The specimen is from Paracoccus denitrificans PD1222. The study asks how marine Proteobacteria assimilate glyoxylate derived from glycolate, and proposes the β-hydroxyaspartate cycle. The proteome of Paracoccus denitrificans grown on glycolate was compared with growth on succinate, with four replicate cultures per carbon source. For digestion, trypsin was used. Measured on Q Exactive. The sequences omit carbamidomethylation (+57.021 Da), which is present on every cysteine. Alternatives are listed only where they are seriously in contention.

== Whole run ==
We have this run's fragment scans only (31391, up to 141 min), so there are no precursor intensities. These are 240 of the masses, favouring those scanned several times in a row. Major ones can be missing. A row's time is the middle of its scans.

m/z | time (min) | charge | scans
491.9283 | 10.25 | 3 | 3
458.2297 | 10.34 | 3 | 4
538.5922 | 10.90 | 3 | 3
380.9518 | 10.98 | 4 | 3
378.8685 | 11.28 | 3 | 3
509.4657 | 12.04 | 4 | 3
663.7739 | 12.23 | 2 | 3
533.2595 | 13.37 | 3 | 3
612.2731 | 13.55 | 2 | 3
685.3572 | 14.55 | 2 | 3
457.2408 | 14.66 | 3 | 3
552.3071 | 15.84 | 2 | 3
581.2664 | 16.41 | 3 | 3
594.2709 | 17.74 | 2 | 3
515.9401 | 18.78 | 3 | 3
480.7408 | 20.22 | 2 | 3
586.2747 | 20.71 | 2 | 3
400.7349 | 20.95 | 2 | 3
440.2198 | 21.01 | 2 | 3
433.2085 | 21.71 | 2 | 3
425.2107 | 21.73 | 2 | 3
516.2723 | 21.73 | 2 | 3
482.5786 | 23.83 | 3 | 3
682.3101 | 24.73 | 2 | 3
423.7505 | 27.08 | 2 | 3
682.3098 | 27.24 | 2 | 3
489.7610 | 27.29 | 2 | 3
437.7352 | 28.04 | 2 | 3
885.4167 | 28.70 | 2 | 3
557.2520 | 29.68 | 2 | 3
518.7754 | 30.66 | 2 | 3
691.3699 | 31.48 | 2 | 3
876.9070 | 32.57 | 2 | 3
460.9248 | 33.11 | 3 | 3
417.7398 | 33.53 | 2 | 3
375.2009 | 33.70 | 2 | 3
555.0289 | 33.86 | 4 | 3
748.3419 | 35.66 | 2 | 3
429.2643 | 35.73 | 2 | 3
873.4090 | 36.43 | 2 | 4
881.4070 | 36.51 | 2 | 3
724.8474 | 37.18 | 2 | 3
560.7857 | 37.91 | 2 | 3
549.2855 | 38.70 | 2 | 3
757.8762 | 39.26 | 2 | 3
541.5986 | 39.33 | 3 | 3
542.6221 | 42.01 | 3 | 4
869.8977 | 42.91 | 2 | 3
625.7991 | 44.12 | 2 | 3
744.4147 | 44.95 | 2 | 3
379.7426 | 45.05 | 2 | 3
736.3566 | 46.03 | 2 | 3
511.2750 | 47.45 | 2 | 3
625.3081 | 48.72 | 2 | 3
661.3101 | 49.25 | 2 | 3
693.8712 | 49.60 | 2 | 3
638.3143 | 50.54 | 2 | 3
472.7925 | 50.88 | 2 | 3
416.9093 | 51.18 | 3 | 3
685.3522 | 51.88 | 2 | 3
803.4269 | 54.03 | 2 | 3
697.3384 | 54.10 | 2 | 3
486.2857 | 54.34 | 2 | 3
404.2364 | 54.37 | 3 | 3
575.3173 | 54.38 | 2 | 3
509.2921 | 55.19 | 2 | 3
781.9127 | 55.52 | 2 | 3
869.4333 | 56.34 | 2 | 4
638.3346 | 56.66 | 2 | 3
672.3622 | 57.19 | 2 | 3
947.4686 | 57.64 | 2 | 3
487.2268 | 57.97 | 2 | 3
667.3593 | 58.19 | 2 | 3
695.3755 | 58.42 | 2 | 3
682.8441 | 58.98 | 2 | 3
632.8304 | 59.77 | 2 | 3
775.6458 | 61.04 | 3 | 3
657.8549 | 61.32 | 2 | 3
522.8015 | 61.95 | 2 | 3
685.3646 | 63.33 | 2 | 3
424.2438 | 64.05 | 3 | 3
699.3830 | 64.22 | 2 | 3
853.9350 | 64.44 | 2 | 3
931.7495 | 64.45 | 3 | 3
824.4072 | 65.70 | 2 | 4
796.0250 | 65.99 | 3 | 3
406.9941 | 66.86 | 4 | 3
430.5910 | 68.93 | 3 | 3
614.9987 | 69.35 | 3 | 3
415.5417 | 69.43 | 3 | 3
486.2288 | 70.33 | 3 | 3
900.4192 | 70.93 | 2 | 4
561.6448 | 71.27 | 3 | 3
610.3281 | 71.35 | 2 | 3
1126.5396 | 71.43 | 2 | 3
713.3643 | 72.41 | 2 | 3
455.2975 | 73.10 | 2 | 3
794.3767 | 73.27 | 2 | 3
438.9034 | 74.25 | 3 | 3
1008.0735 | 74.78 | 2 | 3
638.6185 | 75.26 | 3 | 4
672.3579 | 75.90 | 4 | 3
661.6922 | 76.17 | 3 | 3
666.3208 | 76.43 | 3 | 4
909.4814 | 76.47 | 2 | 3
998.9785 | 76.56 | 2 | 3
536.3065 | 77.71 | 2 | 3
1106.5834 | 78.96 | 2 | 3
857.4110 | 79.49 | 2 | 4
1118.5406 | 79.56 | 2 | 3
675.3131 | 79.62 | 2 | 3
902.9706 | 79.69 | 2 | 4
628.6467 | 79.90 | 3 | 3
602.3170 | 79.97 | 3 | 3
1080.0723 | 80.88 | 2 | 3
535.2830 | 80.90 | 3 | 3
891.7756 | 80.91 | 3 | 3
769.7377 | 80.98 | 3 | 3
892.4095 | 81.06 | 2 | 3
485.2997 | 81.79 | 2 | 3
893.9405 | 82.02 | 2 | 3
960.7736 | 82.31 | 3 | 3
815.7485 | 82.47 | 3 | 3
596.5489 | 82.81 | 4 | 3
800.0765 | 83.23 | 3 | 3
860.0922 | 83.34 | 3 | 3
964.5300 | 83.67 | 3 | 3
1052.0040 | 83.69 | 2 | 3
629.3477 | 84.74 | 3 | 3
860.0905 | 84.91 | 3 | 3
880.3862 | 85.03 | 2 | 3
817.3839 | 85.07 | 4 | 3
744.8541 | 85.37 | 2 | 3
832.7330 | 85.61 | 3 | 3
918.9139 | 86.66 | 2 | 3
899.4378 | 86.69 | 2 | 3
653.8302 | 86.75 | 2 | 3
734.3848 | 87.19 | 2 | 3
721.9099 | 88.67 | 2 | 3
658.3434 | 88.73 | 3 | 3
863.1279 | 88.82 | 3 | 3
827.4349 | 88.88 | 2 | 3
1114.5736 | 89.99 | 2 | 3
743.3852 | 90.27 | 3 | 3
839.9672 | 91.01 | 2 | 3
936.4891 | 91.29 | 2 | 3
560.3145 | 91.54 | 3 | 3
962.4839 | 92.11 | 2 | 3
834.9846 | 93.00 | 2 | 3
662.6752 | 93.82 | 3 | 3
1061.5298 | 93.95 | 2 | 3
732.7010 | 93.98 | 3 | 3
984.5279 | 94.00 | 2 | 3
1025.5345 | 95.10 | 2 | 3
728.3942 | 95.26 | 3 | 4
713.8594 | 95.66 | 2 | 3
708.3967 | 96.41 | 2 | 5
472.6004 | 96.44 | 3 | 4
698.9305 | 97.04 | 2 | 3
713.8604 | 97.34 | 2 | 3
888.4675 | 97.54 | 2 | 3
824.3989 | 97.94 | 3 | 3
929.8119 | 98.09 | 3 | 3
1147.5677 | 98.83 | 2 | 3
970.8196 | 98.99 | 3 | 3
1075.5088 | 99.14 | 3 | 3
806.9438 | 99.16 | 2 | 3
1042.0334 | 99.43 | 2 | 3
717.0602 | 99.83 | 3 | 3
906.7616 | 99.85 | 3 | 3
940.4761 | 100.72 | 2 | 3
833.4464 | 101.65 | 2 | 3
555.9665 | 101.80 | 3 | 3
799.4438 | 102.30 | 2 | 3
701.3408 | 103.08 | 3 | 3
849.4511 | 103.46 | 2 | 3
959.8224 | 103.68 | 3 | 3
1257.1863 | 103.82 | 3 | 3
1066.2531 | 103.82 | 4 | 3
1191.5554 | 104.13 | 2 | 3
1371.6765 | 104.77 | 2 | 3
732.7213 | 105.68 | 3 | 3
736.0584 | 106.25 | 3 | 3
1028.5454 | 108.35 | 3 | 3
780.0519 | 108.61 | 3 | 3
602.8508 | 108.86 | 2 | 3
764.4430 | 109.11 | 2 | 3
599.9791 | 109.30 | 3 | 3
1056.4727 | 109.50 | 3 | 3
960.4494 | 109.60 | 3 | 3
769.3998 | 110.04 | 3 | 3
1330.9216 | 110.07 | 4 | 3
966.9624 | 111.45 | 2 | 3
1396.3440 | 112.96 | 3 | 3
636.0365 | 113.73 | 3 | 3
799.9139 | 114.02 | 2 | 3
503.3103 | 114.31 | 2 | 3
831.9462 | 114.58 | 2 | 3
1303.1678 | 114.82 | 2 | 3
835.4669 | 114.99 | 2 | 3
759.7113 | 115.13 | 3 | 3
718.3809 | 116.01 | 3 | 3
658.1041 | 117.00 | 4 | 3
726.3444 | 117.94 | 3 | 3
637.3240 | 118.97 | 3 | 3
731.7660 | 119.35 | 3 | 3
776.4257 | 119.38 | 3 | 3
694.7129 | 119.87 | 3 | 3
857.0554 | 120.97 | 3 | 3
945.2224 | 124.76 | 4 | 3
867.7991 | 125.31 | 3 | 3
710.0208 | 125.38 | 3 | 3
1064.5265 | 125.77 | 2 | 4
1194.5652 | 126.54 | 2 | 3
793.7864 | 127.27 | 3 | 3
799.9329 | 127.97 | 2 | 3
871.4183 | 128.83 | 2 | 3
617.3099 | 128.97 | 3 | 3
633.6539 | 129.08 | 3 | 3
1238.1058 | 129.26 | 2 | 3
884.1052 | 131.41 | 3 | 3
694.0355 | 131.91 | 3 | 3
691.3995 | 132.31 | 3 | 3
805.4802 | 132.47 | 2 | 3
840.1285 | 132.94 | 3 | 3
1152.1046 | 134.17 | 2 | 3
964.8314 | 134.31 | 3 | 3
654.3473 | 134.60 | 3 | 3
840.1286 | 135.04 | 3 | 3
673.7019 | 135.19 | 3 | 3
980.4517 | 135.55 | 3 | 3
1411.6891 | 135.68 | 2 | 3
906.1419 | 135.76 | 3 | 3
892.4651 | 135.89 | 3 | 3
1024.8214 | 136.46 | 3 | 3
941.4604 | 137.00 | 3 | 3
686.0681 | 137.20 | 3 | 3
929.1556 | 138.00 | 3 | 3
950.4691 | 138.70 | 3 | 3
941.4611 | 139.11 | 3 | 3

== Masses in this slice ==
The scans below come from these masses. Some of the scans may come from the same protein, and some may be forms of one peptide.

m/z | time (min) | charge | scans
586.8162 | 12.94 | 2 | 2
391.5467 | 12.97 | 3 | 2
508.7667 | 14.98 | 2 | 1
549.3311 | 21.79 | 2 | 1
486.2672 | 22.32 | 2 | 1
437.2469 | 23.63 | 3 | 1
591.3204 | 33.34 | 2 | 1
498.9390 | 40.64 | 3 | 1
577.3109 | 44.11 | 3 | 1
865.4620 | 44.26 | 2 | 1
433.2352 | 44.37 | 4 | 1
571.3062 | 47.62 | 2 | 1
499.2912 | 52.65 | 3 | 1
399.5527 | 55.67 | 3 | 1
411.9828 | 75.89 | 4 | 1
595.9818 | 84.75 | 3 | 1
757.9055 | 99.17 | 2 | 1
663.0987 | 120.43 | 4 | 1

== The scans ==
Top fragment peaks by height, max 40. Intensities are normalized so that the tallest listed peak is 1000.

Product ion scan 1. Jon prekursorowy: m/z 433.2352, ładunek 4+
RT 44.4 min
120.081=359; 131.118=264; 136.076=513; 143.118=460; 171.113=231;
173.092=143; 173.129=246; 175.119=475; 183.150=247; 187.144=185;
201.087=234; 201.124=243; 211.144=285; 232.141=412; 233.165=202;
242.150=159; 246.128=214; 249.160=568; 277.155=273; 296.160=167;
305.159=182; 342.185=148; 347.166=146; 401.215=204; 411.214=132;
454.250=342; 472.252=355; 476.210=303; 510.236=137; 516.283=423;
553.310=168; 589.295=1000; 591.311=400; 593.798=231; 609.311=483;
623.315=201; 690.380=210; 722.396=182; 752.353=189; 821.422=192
Assignments: 175.119 is y1 +R, 454.250 is y4 +AAH, 591.311 is y5 +H, 296.160 is y5^2+, 690.380 is y6 +V, 821.422 is y7 +M, 411.214 is y7^2+, 516.283 is y9^2+ +PL, 171.113 is b2 +AV, 242.150 is b3 +A, 143.118 is a2, 342.185 is internal-PLM
Best hit: AVAEVTGAPLMVHAAHR 0.99
Protein: Inositol 2-dehydrogenase (iolG, A1B2N1)

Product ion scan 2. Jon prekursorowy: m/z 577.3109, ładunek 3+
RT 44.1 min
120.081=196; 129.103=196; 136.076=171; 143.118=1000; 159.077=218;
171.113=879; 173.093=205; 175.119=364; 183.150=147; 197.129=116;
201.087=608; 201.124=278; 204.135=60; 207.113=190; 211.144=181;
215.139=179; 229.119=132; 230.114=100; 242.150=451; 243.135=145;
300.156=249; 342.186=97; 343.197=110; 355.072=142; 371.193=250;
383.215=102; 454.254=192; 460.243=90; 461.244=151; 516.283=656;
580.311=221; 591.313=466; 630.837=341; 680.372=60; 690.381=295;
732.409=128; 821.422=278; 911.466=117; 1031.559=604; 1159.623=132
The same neutral mass as scan 1, in a different charge state and at about the same time. The peaks in common include scan 1's b2, b3, y1, y4, y5, y6, y7 and y9^2+.
Assignments: 175.119 is y1 +R, 383.215 is y3 +AH, 454.254 is y4 +A, 591.313 is y5 +H, 690.381 is y6 +V, 821.422 is y7 +M, 1031.559 is y9 +PL, 516.283 is y9^2+, 1159.623 is y11 +GA, 580.311 is y11^2+, 630.837 is y12^2+ +T, 680.372 is y13^2+ +V, 171.113 is b2 +AV, 242.150 is b3 +A, 371.193 is b4 +E, 143.118 is a2, 343.197 is a4, 159.077 is internal-TG, 173.093 is internal-AE-CO, 183.150 is internal-PL-CO, 201.087 is internal-AE, 201.124 is internal-VT, 211.144 is internal-PL, 229.119 is internal-EV, 230.114 is internal-TGA, 300.156 is internal-VAE, 342.186 is internal-PLM
Best hit: AVAEVTGAPLMVHAAHR 0.99
Protein: Inositol 2-dehydrogenase (iolG, A1B2N1)

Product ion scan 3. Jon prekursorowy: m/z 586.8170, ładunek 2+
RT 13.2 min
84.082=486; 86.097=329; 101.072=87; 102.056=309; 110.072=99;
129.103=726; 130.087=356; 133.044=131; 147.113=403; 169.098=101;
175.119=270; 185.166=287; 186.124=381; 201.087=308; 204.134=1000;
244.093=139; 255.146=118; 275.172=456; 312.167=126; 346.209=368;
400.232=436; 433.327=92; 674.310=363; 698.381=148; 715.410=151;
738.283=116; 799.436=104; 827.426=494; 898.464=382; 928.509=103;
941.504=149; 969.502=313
Assignments: 147.113 is y1 +K, 204.134 is y2 +G, 275.172 is y3 +A, 346.209 is y4 +A, 698.381 is b6, 827.426 is b7 +E, 898.464 is b8 +A, 969.502 is b9 +A, 129.103 is y1-H2O, 130.087 is y1-NH3, 186.124 is y2-H2O, 799.436 is a7, 941.504 is a9, 201.087 is internal-EA, 84.082 is immonium K-NH3, 86.097 is immonium L/I, 102.056 is immonium E
Best hit: RIVEAEEAAGK 0.99
Protein: Inositol 2-dehydrogenase (iolG, A1B2N1)

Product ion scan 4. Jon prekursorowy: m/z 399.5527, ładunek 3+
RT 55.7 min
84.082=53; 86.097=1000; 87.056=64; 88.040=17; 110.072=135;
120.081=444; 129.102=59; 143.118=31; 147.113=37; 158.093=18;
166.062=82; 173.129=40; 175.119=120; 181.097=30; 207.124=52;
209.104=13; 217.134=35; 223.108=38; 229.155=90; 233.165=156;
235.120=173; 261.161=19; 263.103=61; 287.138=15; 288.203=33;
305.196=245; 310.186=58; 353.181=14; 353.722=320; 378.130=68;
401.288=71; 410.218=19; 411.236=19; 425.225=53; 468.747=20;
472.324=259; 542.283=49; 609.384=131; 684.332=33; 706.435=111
Assignments: 175.119 is y1 +R, 288.203 is y2 +I, 401.288 is y3 +L, 472.324 is y4 +A, 609.384 is y5 +H, 305.196 is y5^2+, 706.435 is y6 +P, 353.722 is y6^2+, 411.236 is y7^2+ +D, 468.747 is y8^2+ +D, 542.283 is y9^2+ +F, 261.161 is b2 +IF, 158.093 is y1-NH3, 233.165 is a2, 207.124 is internal-PH-CO, 209.104 is internal-HA, 235.120 is internal-PH, 263.103 is internal-FD, 378.130 is internal-FDD, 86.097 is immonium L/I, 88.040 is immonium D, 110.072 is immonium H, 120.081 is immonium F
Best hit: IFDDPHALIR 0.99
Protein: Inositol 2-dehydrogenase (iolG, A1B2N1)

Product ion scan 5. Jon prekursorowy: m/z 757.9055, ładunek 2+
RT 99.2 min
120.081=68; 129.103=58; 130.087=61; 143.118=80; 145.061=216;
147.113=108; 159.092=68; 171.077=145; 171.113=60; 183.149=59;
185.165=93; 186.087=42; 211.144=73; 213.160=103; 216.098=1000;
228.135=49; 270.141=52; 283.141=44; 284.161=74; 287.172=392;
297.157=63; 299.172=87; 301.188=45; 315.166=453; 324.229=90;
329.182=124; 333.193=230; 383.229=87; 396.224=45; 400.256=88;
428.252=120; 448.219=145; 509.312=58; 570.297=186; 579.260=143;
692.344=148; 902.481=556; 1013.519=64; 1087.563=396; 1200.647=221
Assignments: 147.113 is y1 +K, 333.193 is y2 +W, 448.219 is y3 +D, 579.260 is y4 +M, 692.344 is y5 +L, 902.481 is y7 +PI, 1087.563 is y9 +GQ, 1200.647 is y10 +L, 145.061 is b2 +SG, 216.098 is b3 +A, 315.166 is b4 +V, 428.252 is b5 +L, 129.103 is y1-H2O, 130.087 is y1-NH3, 1013.519 is y8-NH3, 297.157 is b4-H2O, 287.172 is a4, 400.256 is a5, 143.118 is internal-AV-CO, 171.113 is internal-AV, 183.149 is internal-PI-CO, 185.165 is internal-VL-CO, 186.087 is internal-GQ, 211.144 is internal-PI, 213.160 is internal-VL, 228.135 is internal-GAV, 283.141 is internal-GQP, 299.172 is internal-LGQ, 324.229 is internal-PIL, 396.224 is internal-LGQP, 570.297 is internal-PILMD, 159.092 is immonium W
Best hit: SGAVLGQPILMDWK 0.99
Protein: Inositol 2-dehydrogenase (iolG, A1B2N1)

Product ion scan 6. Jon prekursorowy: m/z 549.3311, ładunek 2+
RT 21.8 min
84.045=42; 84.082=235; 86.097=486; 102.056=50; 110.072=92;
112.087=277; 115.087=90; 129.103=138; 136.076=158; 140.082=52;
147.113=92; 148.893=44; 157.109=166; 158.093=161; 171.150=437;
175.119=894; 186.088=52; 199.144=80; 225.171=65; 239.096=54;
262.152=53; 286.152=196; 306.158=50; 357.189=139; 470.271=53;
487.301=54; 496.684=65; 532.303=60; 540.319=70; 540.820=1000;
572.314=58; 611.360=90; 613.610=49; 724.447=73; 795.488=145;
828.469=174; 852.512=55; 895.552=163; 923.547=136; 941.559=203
Assignments: 175.119 is y1 +R, 487.301 is y5, 828.469 is y8 +NQV, 941.559 is y9 +I, 611.360 is b5, 724.447 is b6 +L, 795.488 is b7 +A, 852.512 is b8 +G, 923.547 is b9 +A, 157.109 is y1-H2O, 158.093 is y1-NH3, 286.152 is y3-NH3, 357.189 is y4-NH3, 470.271 is y5-NH3, 895.552 is a9, 540.319 is precursor-H2O^2+, 540.820 is precursor-NH3^2+, 84.045 is immonium Q-NH3, 86.097 is immonium L/I, 112.087 is immonium R-NH3
Best hit: RINQVLAGAR 0.99
Protein: Inositol 2-dehydrogenase (iolG, A1B2N1)

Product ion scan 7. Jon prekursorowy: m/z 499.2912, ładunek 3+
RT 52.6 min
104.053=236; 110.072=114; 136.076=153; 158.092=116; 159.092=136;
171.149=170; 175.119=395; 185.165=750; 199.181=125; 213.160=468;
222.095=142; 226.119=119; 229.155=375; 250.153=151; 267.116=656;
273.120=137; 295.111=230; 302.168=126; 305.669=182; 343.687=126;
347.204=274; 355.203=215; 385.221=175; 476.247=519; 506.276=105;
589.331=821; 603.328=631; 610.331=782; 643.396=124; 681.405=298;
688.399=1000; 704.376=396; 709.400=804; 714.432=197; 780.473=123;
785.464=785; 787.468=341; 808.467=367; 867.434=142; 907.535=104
Assignments: 175.119 is y1 +R, 347.204 is y3 +TA, 476.247 is y4 +E, 589.331 is y5 +L, 688.399 is y6 +V, 787.468 is y7 +V, 385.221 is b3 +LRD, 610.331 is b5 +PQ, 305.669 is b5^2+, 709.400 is b6 +V, 355.203 is b6^2+, 808.467 is b7 +V, 907.535 is b8 +V, 158.092 is y1-NH3, 681.405 is a6, 780.473 is a7, 185.165 is internal-VL-CO, 213.160 is internal-VL, 226.119 is internal-PQ
Best hit: LRDPQVVVLETAR 0.99
Protein: Inositol 2-dehydrogenase (iolG, A1B2N1)
Likely also present: MYTPSLMR, charge 2, m/z 499.74; its peaks: 295.111 is b2, 506.276 is y4, 603.328 is y5, 704.376 is y6, 867.434 is y7

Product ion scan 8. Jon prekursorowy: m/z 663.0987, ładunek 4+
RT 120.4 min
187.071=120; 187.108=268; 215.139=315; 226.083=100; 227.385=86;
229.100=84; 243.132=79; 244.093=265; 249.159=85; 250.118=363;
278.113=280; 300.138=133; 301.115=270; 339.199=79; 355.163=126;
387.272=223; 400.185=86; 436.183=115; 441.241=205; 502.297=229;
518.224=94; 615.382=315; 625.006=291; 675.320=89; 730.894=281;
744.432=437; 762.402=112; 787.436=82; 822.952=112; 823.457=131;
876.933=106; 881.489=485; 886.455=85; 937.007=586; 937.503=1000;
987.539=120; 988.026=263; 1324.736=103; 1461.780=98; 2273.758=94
Assignments: 387.272 is y3 +VLR, 502.297 is y4 +D, 615.382 is y5 +I, 744.432 is y6 +E, 881.489 is y7 +H, 441.241 is y7^2+, 730.894 is y12^2+, 787.436 is y13^2+ +I, 822.952 is y14^2+ +A, 937.007 is y16^2+ +PM, 625.006 is y16^3+, 987.539 is y17^2+ +T, 400.185 is b4, 187.071 is internal-GE, 215.139 is internal-LT, 226.083 is internal-EN-H2O, 229.100 is internal-PM, 243.132 is internal-EI, 244.093 is internal-EN, 250.118 is internal-NY-CO, 278.113 is internal-NY, 300.138 is internal-PMA, 301.115 is internal-GEN, 823.457 is y14^2+ M+1, 937.503 is y16^2+ M+1
Best hit: VGENYLTPMAIHDTLIHEIDVLR 0.99
Protein: Inositol 2-dehydrogenase (iolG, A1B2N1)

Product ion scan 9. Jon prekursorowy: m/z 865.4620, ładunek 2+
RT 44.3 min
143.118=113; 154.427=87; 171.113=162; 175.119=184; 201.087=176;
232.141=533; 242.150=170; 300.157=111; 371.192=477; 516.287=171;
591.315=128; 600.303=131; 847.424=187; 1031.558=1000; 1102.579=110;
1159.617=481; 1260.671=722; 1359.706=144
Same neutral mass as scan 2, in a different charge state and at about the same time. The peaks in common include scan 2's b2, b3, b4, y1, y5, y9, y9^2+ and y11.
Assignments: 175.119 is y1 +R, 591.315 is y5, 1031.558 is y9, 516.287 is y9^2+, 1102.579 is y10 +A, 1159.617 is y11 +G, 1260.671 is y12 +T, 171.113 is b2 +AV, 242.150 is b3 +A, 371.192 is b4 +E, 143.118 is a2, 201.087 is internal-AE, 300.157 is internal-VAE
Best hit: AVAEVTGAPLMVHAAHR 0.99
Protein: Inositol 2-dehydrogenase (iolG, A1B2N1)

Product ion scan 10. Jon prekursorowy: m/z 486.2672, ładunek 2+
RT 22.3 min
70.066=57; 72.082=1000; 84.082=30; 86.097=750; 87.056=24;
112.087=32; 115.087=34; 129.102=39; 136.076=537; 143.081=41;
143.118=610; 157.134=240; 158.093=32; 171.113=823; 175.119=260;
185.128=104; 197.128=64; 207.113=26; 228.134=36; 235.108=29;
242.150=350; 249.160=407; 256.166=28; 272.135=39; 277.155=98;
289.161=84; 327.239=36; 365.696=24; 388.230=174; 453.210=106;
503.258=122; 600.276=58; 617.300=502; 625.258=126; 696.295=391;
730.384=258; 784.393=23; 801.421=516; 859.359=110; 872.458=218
Assignments: 175.119 is y1 +R, 289.161 is y2 +N, 388.230 is y3 +V, 503.258 is y4 +D, 617.300 is y5 +N, 730.384 is y6 +L, 365.696 is y6^2+, 801.421 is y7 +A, 872.458 is y8 +A, 171.113 is b2 +VA, 242.150 is b3 +A, 158.093 is y1-NH3, 272.135 is y2-NH3, 600.276 is y5-NH3, 784.393 is y7-NH3, 143.118 is a2, 115.087 is internal-AA-CO, 143.081 is internal-AA, 157.134 is internal-AL-CO, 185.128 is internal-AL, 228.134 is internal-LN, 256.166 is internal-AAL, 72.082 is immonium V, 86.097 is immonium L/I, 87.056 is immonium N, 112.087 is immonium R-NH3
Best hit: VAALNDVNR 0.99
Protein: Inositol 2-dehydrogenase (iolG, A1B2N1)
Likely also present: LYAGDYDR, charge 2, m/z 486.72; its peaks: 277.155 is b2, 453.210 is y3, 625.258 is y5, 696.295 is y6, 859.359 is y7

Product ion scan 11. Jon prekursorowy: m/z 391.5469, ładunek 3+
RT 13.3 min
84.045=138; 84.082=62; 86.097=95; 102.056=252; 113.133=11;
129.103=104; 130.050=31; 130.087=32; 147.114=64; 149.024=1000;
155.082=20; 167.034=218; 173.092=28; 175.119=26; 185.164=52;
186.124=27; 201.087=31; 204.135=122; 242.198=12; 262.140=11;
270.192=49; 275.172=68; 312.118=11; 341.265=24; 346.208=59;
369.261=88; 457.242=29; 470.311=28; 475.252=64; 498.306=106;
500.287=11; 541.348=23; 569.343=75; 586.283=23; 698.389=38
Same neutral mass as scan 3, in a different charge state and at about the same time. Shared peaks include that scan's b6, y1, y2, y3 and y4.
Assignments: 147.114 is y1 +K, 204.135 is y2 +G, 275.172 is y3 +A, 346.208 is y4 +A, 475.252 is y5 +E, 270.192 is b2 +RI, 369.261 is b3 +V, 498.306 is b4 +E, 569.343 is b5 +A, 698.389 is b6 +E, 129.103 is y1-H2O, 130.087 is y1-NH3, 186.124 is y2-H2O, 457.242 is y5-H2O, 586.283 is y6-H2O, 242.198 is a2, 341.265 is a3, 470.311 is a4, 541.348 is a5, 84.045 is immonium E-H2O, 84.082 is immonium K-NH3, 86.097 is immonium L/I, 102.056 is immonium E
Best hit: RIVEAEEAAGK 0.99
Protein: Inositol 2-dehydrogenase (iolG, A1B2N1)

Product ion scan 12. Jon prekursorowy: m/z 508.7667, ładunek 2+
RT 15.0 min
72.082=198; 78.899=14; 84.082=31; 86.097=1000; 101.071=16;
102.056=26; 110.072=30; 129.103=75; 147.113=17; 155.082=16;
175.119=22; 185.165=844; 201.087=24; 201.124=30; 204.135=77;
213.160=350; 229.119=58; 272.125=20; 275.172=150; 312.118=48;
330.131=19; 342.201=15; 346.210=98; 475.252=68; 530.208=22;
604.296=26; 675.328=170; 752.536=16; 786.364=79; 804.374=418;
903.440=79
Relative to scan 11, the neutral mass is about 156.10 Da lighter. Shared peaks include scan 11's y1, y2, y3, y4 and y5. Moved by the same mass: scan 11's b3 to 213.160 (b2 here), b4 to 342.201 (b3 here).
Assignments: 147.113 is y1 +K, 204.135 is y2 +G, 275.172 is y3 +A, 346.210 is y4 +A, 475.252 is y5 +E, 604.296 is y6 +E, 675.328 is y7 +A, 804.374 is y8 +E, 903.440 is y9 +V, 213.160 is b2 +IV, 342.201 is b3 +E, 129.103 is y1-H2O, 786.364 is y8-H2O, 185.165 is a2, 201.087 is internal-EA, 201.124 is internal-VE-CO, 229.119 is internal-VE, 272.125 is internal-EAA, 312.118 is internal-EAE-H2O, 330.131 is internal-EAE, 72.082 is immonium V, 84.082 is immonium K-NH3, 86.097 is immonium L/I, 102.056 is immonium E
Best hit: IVEAEEAAGK 0.99
Protein: Inositol 2-dehydrogenase (iolG, A1B2N1)

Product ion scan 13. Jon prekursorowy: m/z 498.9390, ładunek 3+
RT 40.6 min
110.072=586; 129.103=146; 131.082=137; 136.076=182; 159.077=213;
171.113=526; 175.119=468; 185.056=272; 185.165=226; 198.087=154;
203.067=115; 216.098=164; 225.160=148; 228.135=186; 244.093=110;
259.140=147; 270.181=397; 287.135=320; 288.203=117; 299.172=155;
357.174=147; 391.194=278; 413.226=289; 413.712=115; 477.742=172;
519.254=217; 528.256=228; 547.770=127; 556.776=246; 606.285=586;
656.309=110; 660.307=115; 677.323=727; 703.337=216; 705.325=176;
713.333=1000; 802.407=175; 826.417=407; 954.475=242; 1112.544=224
Assignments: 175.119 is y1 +R, 413.226 is y3 +HT, 528.256 is y4 +D, 656.309 is y5 +Q, 713.333 is y6 +G, 357.174 is y6^2+, 826.417 is y7 +I, 413.712 is y7^2+, 954.475 is y9 +GA, 477.742 is y9^2+, 1112.544 is y11 +GT, 556.776 is y11^2+, 171.113 is b2 +IG, 270.181 is b3 +V, 259.140 is y2-NH3, 547.770 is y11-H2O^2+, 131.082 is internal-GT-CO, 159.077 is internal-GT, 198.087 is internal-GTG-H2O, 216.098 is internal-GTG, 244.093 is internal-QD, 287.135 is internal-GTGA, 110.072 is immonium H
Best hit: IGVIGTGAIGQDHTR 0.99
Protein: Inositol 2-dehydrogenase (iolG, A1B2N1)
Likely also present: INAYNELASQSER, charge 3, m/z 498.91; its peaks: 228.135 is b2, 299.172 is b3, 391.194 is y3, 519.254 is y4, 606.285 is y5, 677.323 is y6, 705.325 is b6

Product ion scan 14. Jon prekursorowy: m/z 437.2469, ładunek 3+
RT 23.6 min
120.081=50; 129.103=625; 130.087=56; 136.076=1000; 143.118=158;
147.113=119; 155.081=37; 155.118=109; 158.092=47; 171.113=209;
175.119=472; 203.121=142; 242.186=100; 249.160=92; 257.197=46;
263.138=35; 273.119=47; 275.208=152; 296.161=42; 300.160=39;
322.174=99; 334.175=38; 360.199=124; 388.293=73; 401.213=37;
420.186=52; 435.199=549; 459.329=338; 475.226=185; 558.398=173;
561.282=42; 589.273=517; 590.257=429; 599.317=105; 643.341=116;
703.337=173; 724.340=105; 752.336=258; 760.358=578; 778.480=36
Assignments: 147.113 is y1 +K, 275.208 is y2 +K, 388.293 is y3 +L, 459.329 is y4 +A, 558.398 is y5 +V, 778.480 is y7 +GY, 435.199 is b3 +RYD, 589.273 is b5 +PG, 752.336 is b6 +Y, 129.103 is y1-H2O, 130.087 is y1-NH3, 257.197 is y2-H2O, 561.282 is a5, 724.340 is a6, 155.081 is internal-PG, 242.186 is internal-LK, 263.138 is internal-YV, 334.175 is internal-YVA, 136.076 is immonium Y
Best hit: RYDPGYVALKK 0.99
Protein: Inositol 2-dehydrogenase (iolG, A1B2N1)
Likely also present: LGLDDNAR, charge 2, m/z 437.23; its peaks: 171.113 is b2, 175.119 is y1, 360.199 is y3, 475.226 is y4, 590.257 is y5, 703.337 is y6, 760.358 is y7

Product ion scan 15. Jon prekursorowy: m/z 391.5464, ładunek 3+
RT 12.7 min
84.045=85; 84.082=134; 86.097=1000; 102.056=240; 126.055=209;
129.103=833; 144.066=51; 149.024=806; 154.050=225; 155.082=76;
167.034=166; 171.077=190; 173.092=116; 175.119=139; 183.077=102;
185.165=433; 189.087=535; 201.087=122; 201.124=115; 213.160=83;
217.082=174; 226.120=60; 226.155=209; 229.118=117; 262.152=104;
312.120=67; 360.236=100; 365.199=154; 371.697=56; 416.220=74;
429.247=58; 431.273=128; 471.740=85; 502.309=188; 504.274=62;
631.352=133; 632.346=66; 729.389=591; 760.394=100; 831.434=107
Relative to scan 12, this peptide measures about 156.10 Da heavier. The peaks in common include that scan's b2. Moved by the same mass: that scan's y2 to 360.236 (y3 here), y3 to 431.273 (y4 here), y4 to 502.309 (y5 here), y5 to 631.352 (y6 here), y6 to 760.394 (y7 here).
Assignments: 175.119 is y1 +R, 360.236 is y3 +GK, 431.273 is y4 +A, 502.309 is y5 +A, 631.352 is y6 +E, 760.394 is y7 +E, 831.434 is y8 +A, 416.220 is y8^2+, 213.160 is b2 +IV, 371.697 is y7-H2O^2+, 471.740 is y9-H2O^2+, 185.165 is a2, 84.045 is immonium E-H2O, 84.082 is immonium K-NH3, 86.097 is immonium L/I, 102.056 is immonium E
Best hit: IVEAEEAAGKR 0.99
Protein: Inositol 2-dehydrogenase (iolG, A1B2N1)

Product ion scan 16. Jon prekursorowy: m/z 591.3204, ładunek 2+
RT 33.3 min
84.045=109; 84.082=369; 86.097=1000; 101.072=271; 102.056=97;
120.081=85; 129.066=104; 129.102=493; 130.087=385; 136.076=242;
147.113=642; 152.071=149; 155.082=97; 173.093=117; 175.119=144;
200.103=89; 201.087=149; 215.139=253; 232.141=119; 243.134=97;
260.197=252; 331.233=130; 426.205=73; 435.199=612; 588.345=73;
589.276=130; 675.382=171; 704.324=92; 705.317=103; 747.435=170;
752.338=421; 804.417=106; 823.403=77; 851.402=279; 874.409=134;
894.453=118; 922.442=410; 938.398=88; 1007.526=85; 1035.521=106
Relative to scan 14, this peptide measures about 128.09 Da lighter. Recurring here: that scan's b3, b5, b6 and y1. Moved by the same mass: that scan's y3 to 260.197 (y2 here), y4 to 331.233 (y3 here).
Assignments: 147.113 is y1 +K, 260.197 is y2 +L, 331.233 is y3 +A, 747.435 is y7, 435.199 is b3 +RYD, 589.276 is b5 +PG, 752.338 is b6 +Y, 851.402 is b7 +V, 426.205 is b7^2+, 922.442 is b8 +A, 1035.521 is b9 +L, 129.102 is y1-H2O, 130.087 is y1-NH3, 1007.526 is y9-H2O, 894.453 is a8, 155.082 is internal-PG, 84.082 is immonium K-NH3, 86.097 is immonium L/I, 136.076 is immonium Y
Best hit: RYDPGYVALK 0.99
Protein: Inositol 2-dehydrogenase (iolG, A1B2N1)

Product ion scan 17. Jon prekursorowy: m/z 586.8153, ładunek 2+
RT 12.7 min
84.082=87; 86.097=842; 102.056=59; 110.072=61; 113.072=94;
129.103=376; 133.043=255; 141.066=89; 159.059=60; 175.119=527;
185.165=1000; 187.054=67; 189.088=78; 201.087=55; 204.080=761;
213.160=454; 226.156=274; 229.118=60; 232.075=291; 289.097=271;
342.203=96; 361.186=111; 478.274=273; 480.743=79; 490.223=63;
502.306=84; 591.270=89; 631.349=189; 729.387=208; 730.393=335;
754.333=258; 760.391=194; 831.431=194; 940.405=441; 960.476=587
Same neutral mass as scan 15, in a different charge state and at about the same time. Recurring here: that scan's b2, y1, y5, y6, y7 and y8.
Assignments: 175.119 is y1 +R, 502.306 is y5, 631.349 is y6 +E, 760.391 is y7 +E, 831.431 is y8 +A, 960.476 is y9 +E, 480.743 is y9^2+, 213.160 is b2 +IV, 342.203 is b3 +E, 185.165 is a2, 201.087 is internal-EA, 229.118 is internal-VE, 84.082 is immonium K-NH3, 86.097 is immonium L/I, 102.056 is immonium E
Best hit: IVEAEEAAGKR 0.99
Protein: Inositol 2-dehydrogenase (iolG, A1B2N1)
Likely also present: CAGEYTEADR, charge 2, m/z 586.24; its peaks: 232.075 is b2, 289.097 is b3, 361.186 is y3, 490.223 is y4, 591.270 is y5, 754.333 is y6, 940.405 is y8

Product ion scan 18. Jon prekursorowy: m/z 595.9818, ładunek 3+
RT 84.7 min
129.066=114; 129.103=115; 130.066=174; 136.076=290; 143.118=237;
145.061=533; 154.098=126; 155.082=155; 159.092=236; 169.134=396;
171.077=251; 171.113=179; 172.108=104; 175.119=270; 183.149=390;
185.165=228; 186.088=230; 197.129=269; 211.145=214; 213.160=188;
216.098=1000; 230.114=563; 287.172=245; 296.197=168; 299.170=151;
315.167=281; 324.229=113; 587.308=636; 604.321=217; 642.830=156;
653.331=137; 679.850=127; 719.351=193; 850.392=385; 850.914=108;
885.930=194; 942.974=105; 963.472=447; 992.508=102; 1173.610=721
Relative to scan 5, this peptide measures about 271.13 Da heavier. Recurring here: that scan's b2, b3 and b4. Shifted by that mass: that scan's y2 to 604.321 (y4 here), y3 to 719.351 (y5 here), y4 to 850.392 (y6 here), y5 to 963.472 (y7 here), y7 to 1173.610 (y9 here).
Assignments: 175.119 is y1 +R, 604.321 is y4 +WKD, 719.351 is y5 +D, 850.392 is y6 +M, 963.472 is y7 +L, 1173.610 is y9 +PI, 587.308 is y9^2+, 679.850 is y11^2+ +GQ, 145.061 is b2 +SG, 216.098 is b3 +A, 315.167 is b4 +V, 642.830 is y10-NH3^2+, 287.172 is a4, 129.066 is internal-GA, 143.118 is internal-AV-CO, 171.113 is internal-AV, 183.149 is internal-PI-CO, 185.165 is internal-VL-CO, 186.088 is internal-GQ, 211.145 is internal-PI, 213.160 is internal-VL, 299.170 is internal-LGQ, 324.229 is internal-PIL, 159.092 is immonium W
Best hit: SGAVLGQPILMDWKDR 0.99
Protein: Inositol 2-dehydrogenase (iolG, A1B2N1)

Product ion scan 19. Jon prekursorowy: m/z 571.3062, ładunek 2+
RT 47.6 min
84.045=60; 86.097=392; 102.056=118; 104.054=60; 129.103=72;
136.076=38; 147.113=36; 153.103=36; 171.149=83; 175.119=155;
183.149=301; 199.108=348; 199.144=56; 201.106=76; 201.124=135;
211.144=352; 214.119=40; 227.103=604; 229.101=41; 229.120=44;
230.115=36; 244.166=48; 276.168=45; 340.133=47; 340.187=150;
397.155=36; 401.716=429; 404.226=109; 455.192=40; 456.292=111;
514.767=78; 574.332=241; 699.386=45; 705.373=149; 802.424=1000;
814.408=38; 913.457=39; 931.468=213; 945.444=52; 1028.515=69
Assignments: 175.119 is y1 +R, 276.168 is y2 +T, 404.226 is y3 +Q, 574.332 is y5 +GI, 705.373 is y6 +M, 802.424 is y7 +P, 401.716 is y7^2+, 931.468 is y8 +E, 1028.515 is y9 +P, 514.767 is y9^2+, 211.144 is b2 +LP, 340.187 is b3 +E, 913.457 is y8-H2O, 183.149 is a2, 199.108 is internal-PE-CO, 201.106 is internal-PM-CO, 227.103 is internal-PE, 229.101 is internal-PM, 230.115 is internal-QT, 84.045 is immonium E-H2O, 86.097 is immonium L/I, 102.056 is immonium E, 104.054 is immonium M
Best hit: LPEPMGIQTR 0.99
Protein: Inositol 2-dehydrogenase (iolG, A1B2N1)

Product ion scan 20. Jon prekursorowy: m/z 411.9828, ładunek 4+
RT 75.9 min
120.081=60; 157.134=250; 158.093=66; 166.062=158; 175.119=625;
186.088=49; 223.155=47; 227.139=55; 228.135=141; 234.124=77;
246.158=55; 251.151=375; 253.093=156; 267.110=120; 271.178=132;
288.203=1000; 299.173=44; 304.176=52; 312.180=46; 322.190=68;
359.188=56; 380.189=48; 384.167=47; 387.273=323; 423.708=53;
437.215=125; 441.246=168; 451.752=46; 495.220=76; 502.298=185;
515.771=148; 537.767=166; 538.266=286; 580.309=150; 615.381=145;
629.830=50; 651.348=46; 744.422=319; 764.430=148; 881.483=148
Relative to scan 8, this peptide measures about 1004.46 Da lighter. The peaks in common include scan 8's y3, y4, y5, y6, y7 and y7^2+.
Assignments: 175.119 is y1 +R, 288.203 is y2 +L, 387.273 is y3 +V, 502.298 is y4 +D, 615.381 is y5 +I, 744.422 is y6 +E, 881.483 is y7 +H, 441.246 is y7^2+, 322.190 is b3 +AIH, 437.215 is b4 +D, 538.266 is b5 +T, 651.348 is b6 +L, 764.430 is b7 +I, 515.771 is b9^2+ +HE, 629.830 is b11^2+ +ID, 158.093 is y1-NH3, 271.178 is y2-NH3, 304.176 is b3-H2O, 157.134 is a2, 223.155 is internal-IH-CO, 251.151 is internal-IH, 253.093 is internal-HD, 267.110 is internal-HE, 495.220 is internal-HEID
Best hit: AIHDTLIHEIDVLR 0.99
Protein: Inositol 2-dehydrogenase (iolG, A1B2N1)

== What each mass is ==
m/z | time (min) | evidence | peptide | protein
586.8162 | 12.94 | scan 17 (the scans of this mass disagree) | IVEAEEAAGKR | iolG
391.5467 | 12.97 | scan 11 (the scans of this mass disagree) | RIVEAEEAAGK | iolG
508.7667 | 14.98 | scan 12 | IVEAEEAAGK | iolG
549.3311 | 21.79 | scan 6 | RINQVLAGAR | iolG
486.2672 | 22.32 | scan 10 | VAALNDVNR | iolG
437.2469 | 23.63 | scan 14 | RYDPGYVALKK | iolG
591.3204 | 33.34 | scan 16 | RYDPGYVALK | iolG
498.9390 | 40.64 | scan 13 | IGVIGTGAIGQDHTR | iolG
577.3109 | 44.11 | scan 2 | AVAEVTGAPLMVHAAHR | iolG
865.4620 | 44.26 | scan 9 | AVAEVTGAPLMVHAAHR | iolG
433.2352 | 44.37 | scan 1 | AVAEVTGAPLMVHAAHR | iolG
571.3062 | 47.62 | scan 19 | LPEPMGIQTR | iolG
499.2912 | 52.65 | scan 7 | LRDPQVVVLETAR | iolG
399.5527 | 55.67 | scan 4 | IFDDPHALIR | iolG
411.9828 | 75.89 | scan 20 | AIHDTLIHEIDVLR | iolG
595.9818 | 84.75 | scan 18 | SGAVLGQPILMDWKDR | iolG
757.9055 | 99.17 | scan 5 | SGAVLGQPILMDWK | iolG
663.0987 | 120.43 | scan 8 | VGENYLTPMAIHDTLIHEIDVLR | iolG

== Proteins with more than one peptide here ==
- Scans 1, 2, 3, 4, 5, 6, 7, 8, 9, 10, 11, 12, 13, 14, 15, 16, 17, 18, 19 and 20: 16 peptides of Inositol 2-dehydrogenase (iolG, A1B2N1). These scans cover residues 5-38, 54-63, 108-119, 128-155, 159-181, 206-218 and 249-274 of its 336 residues.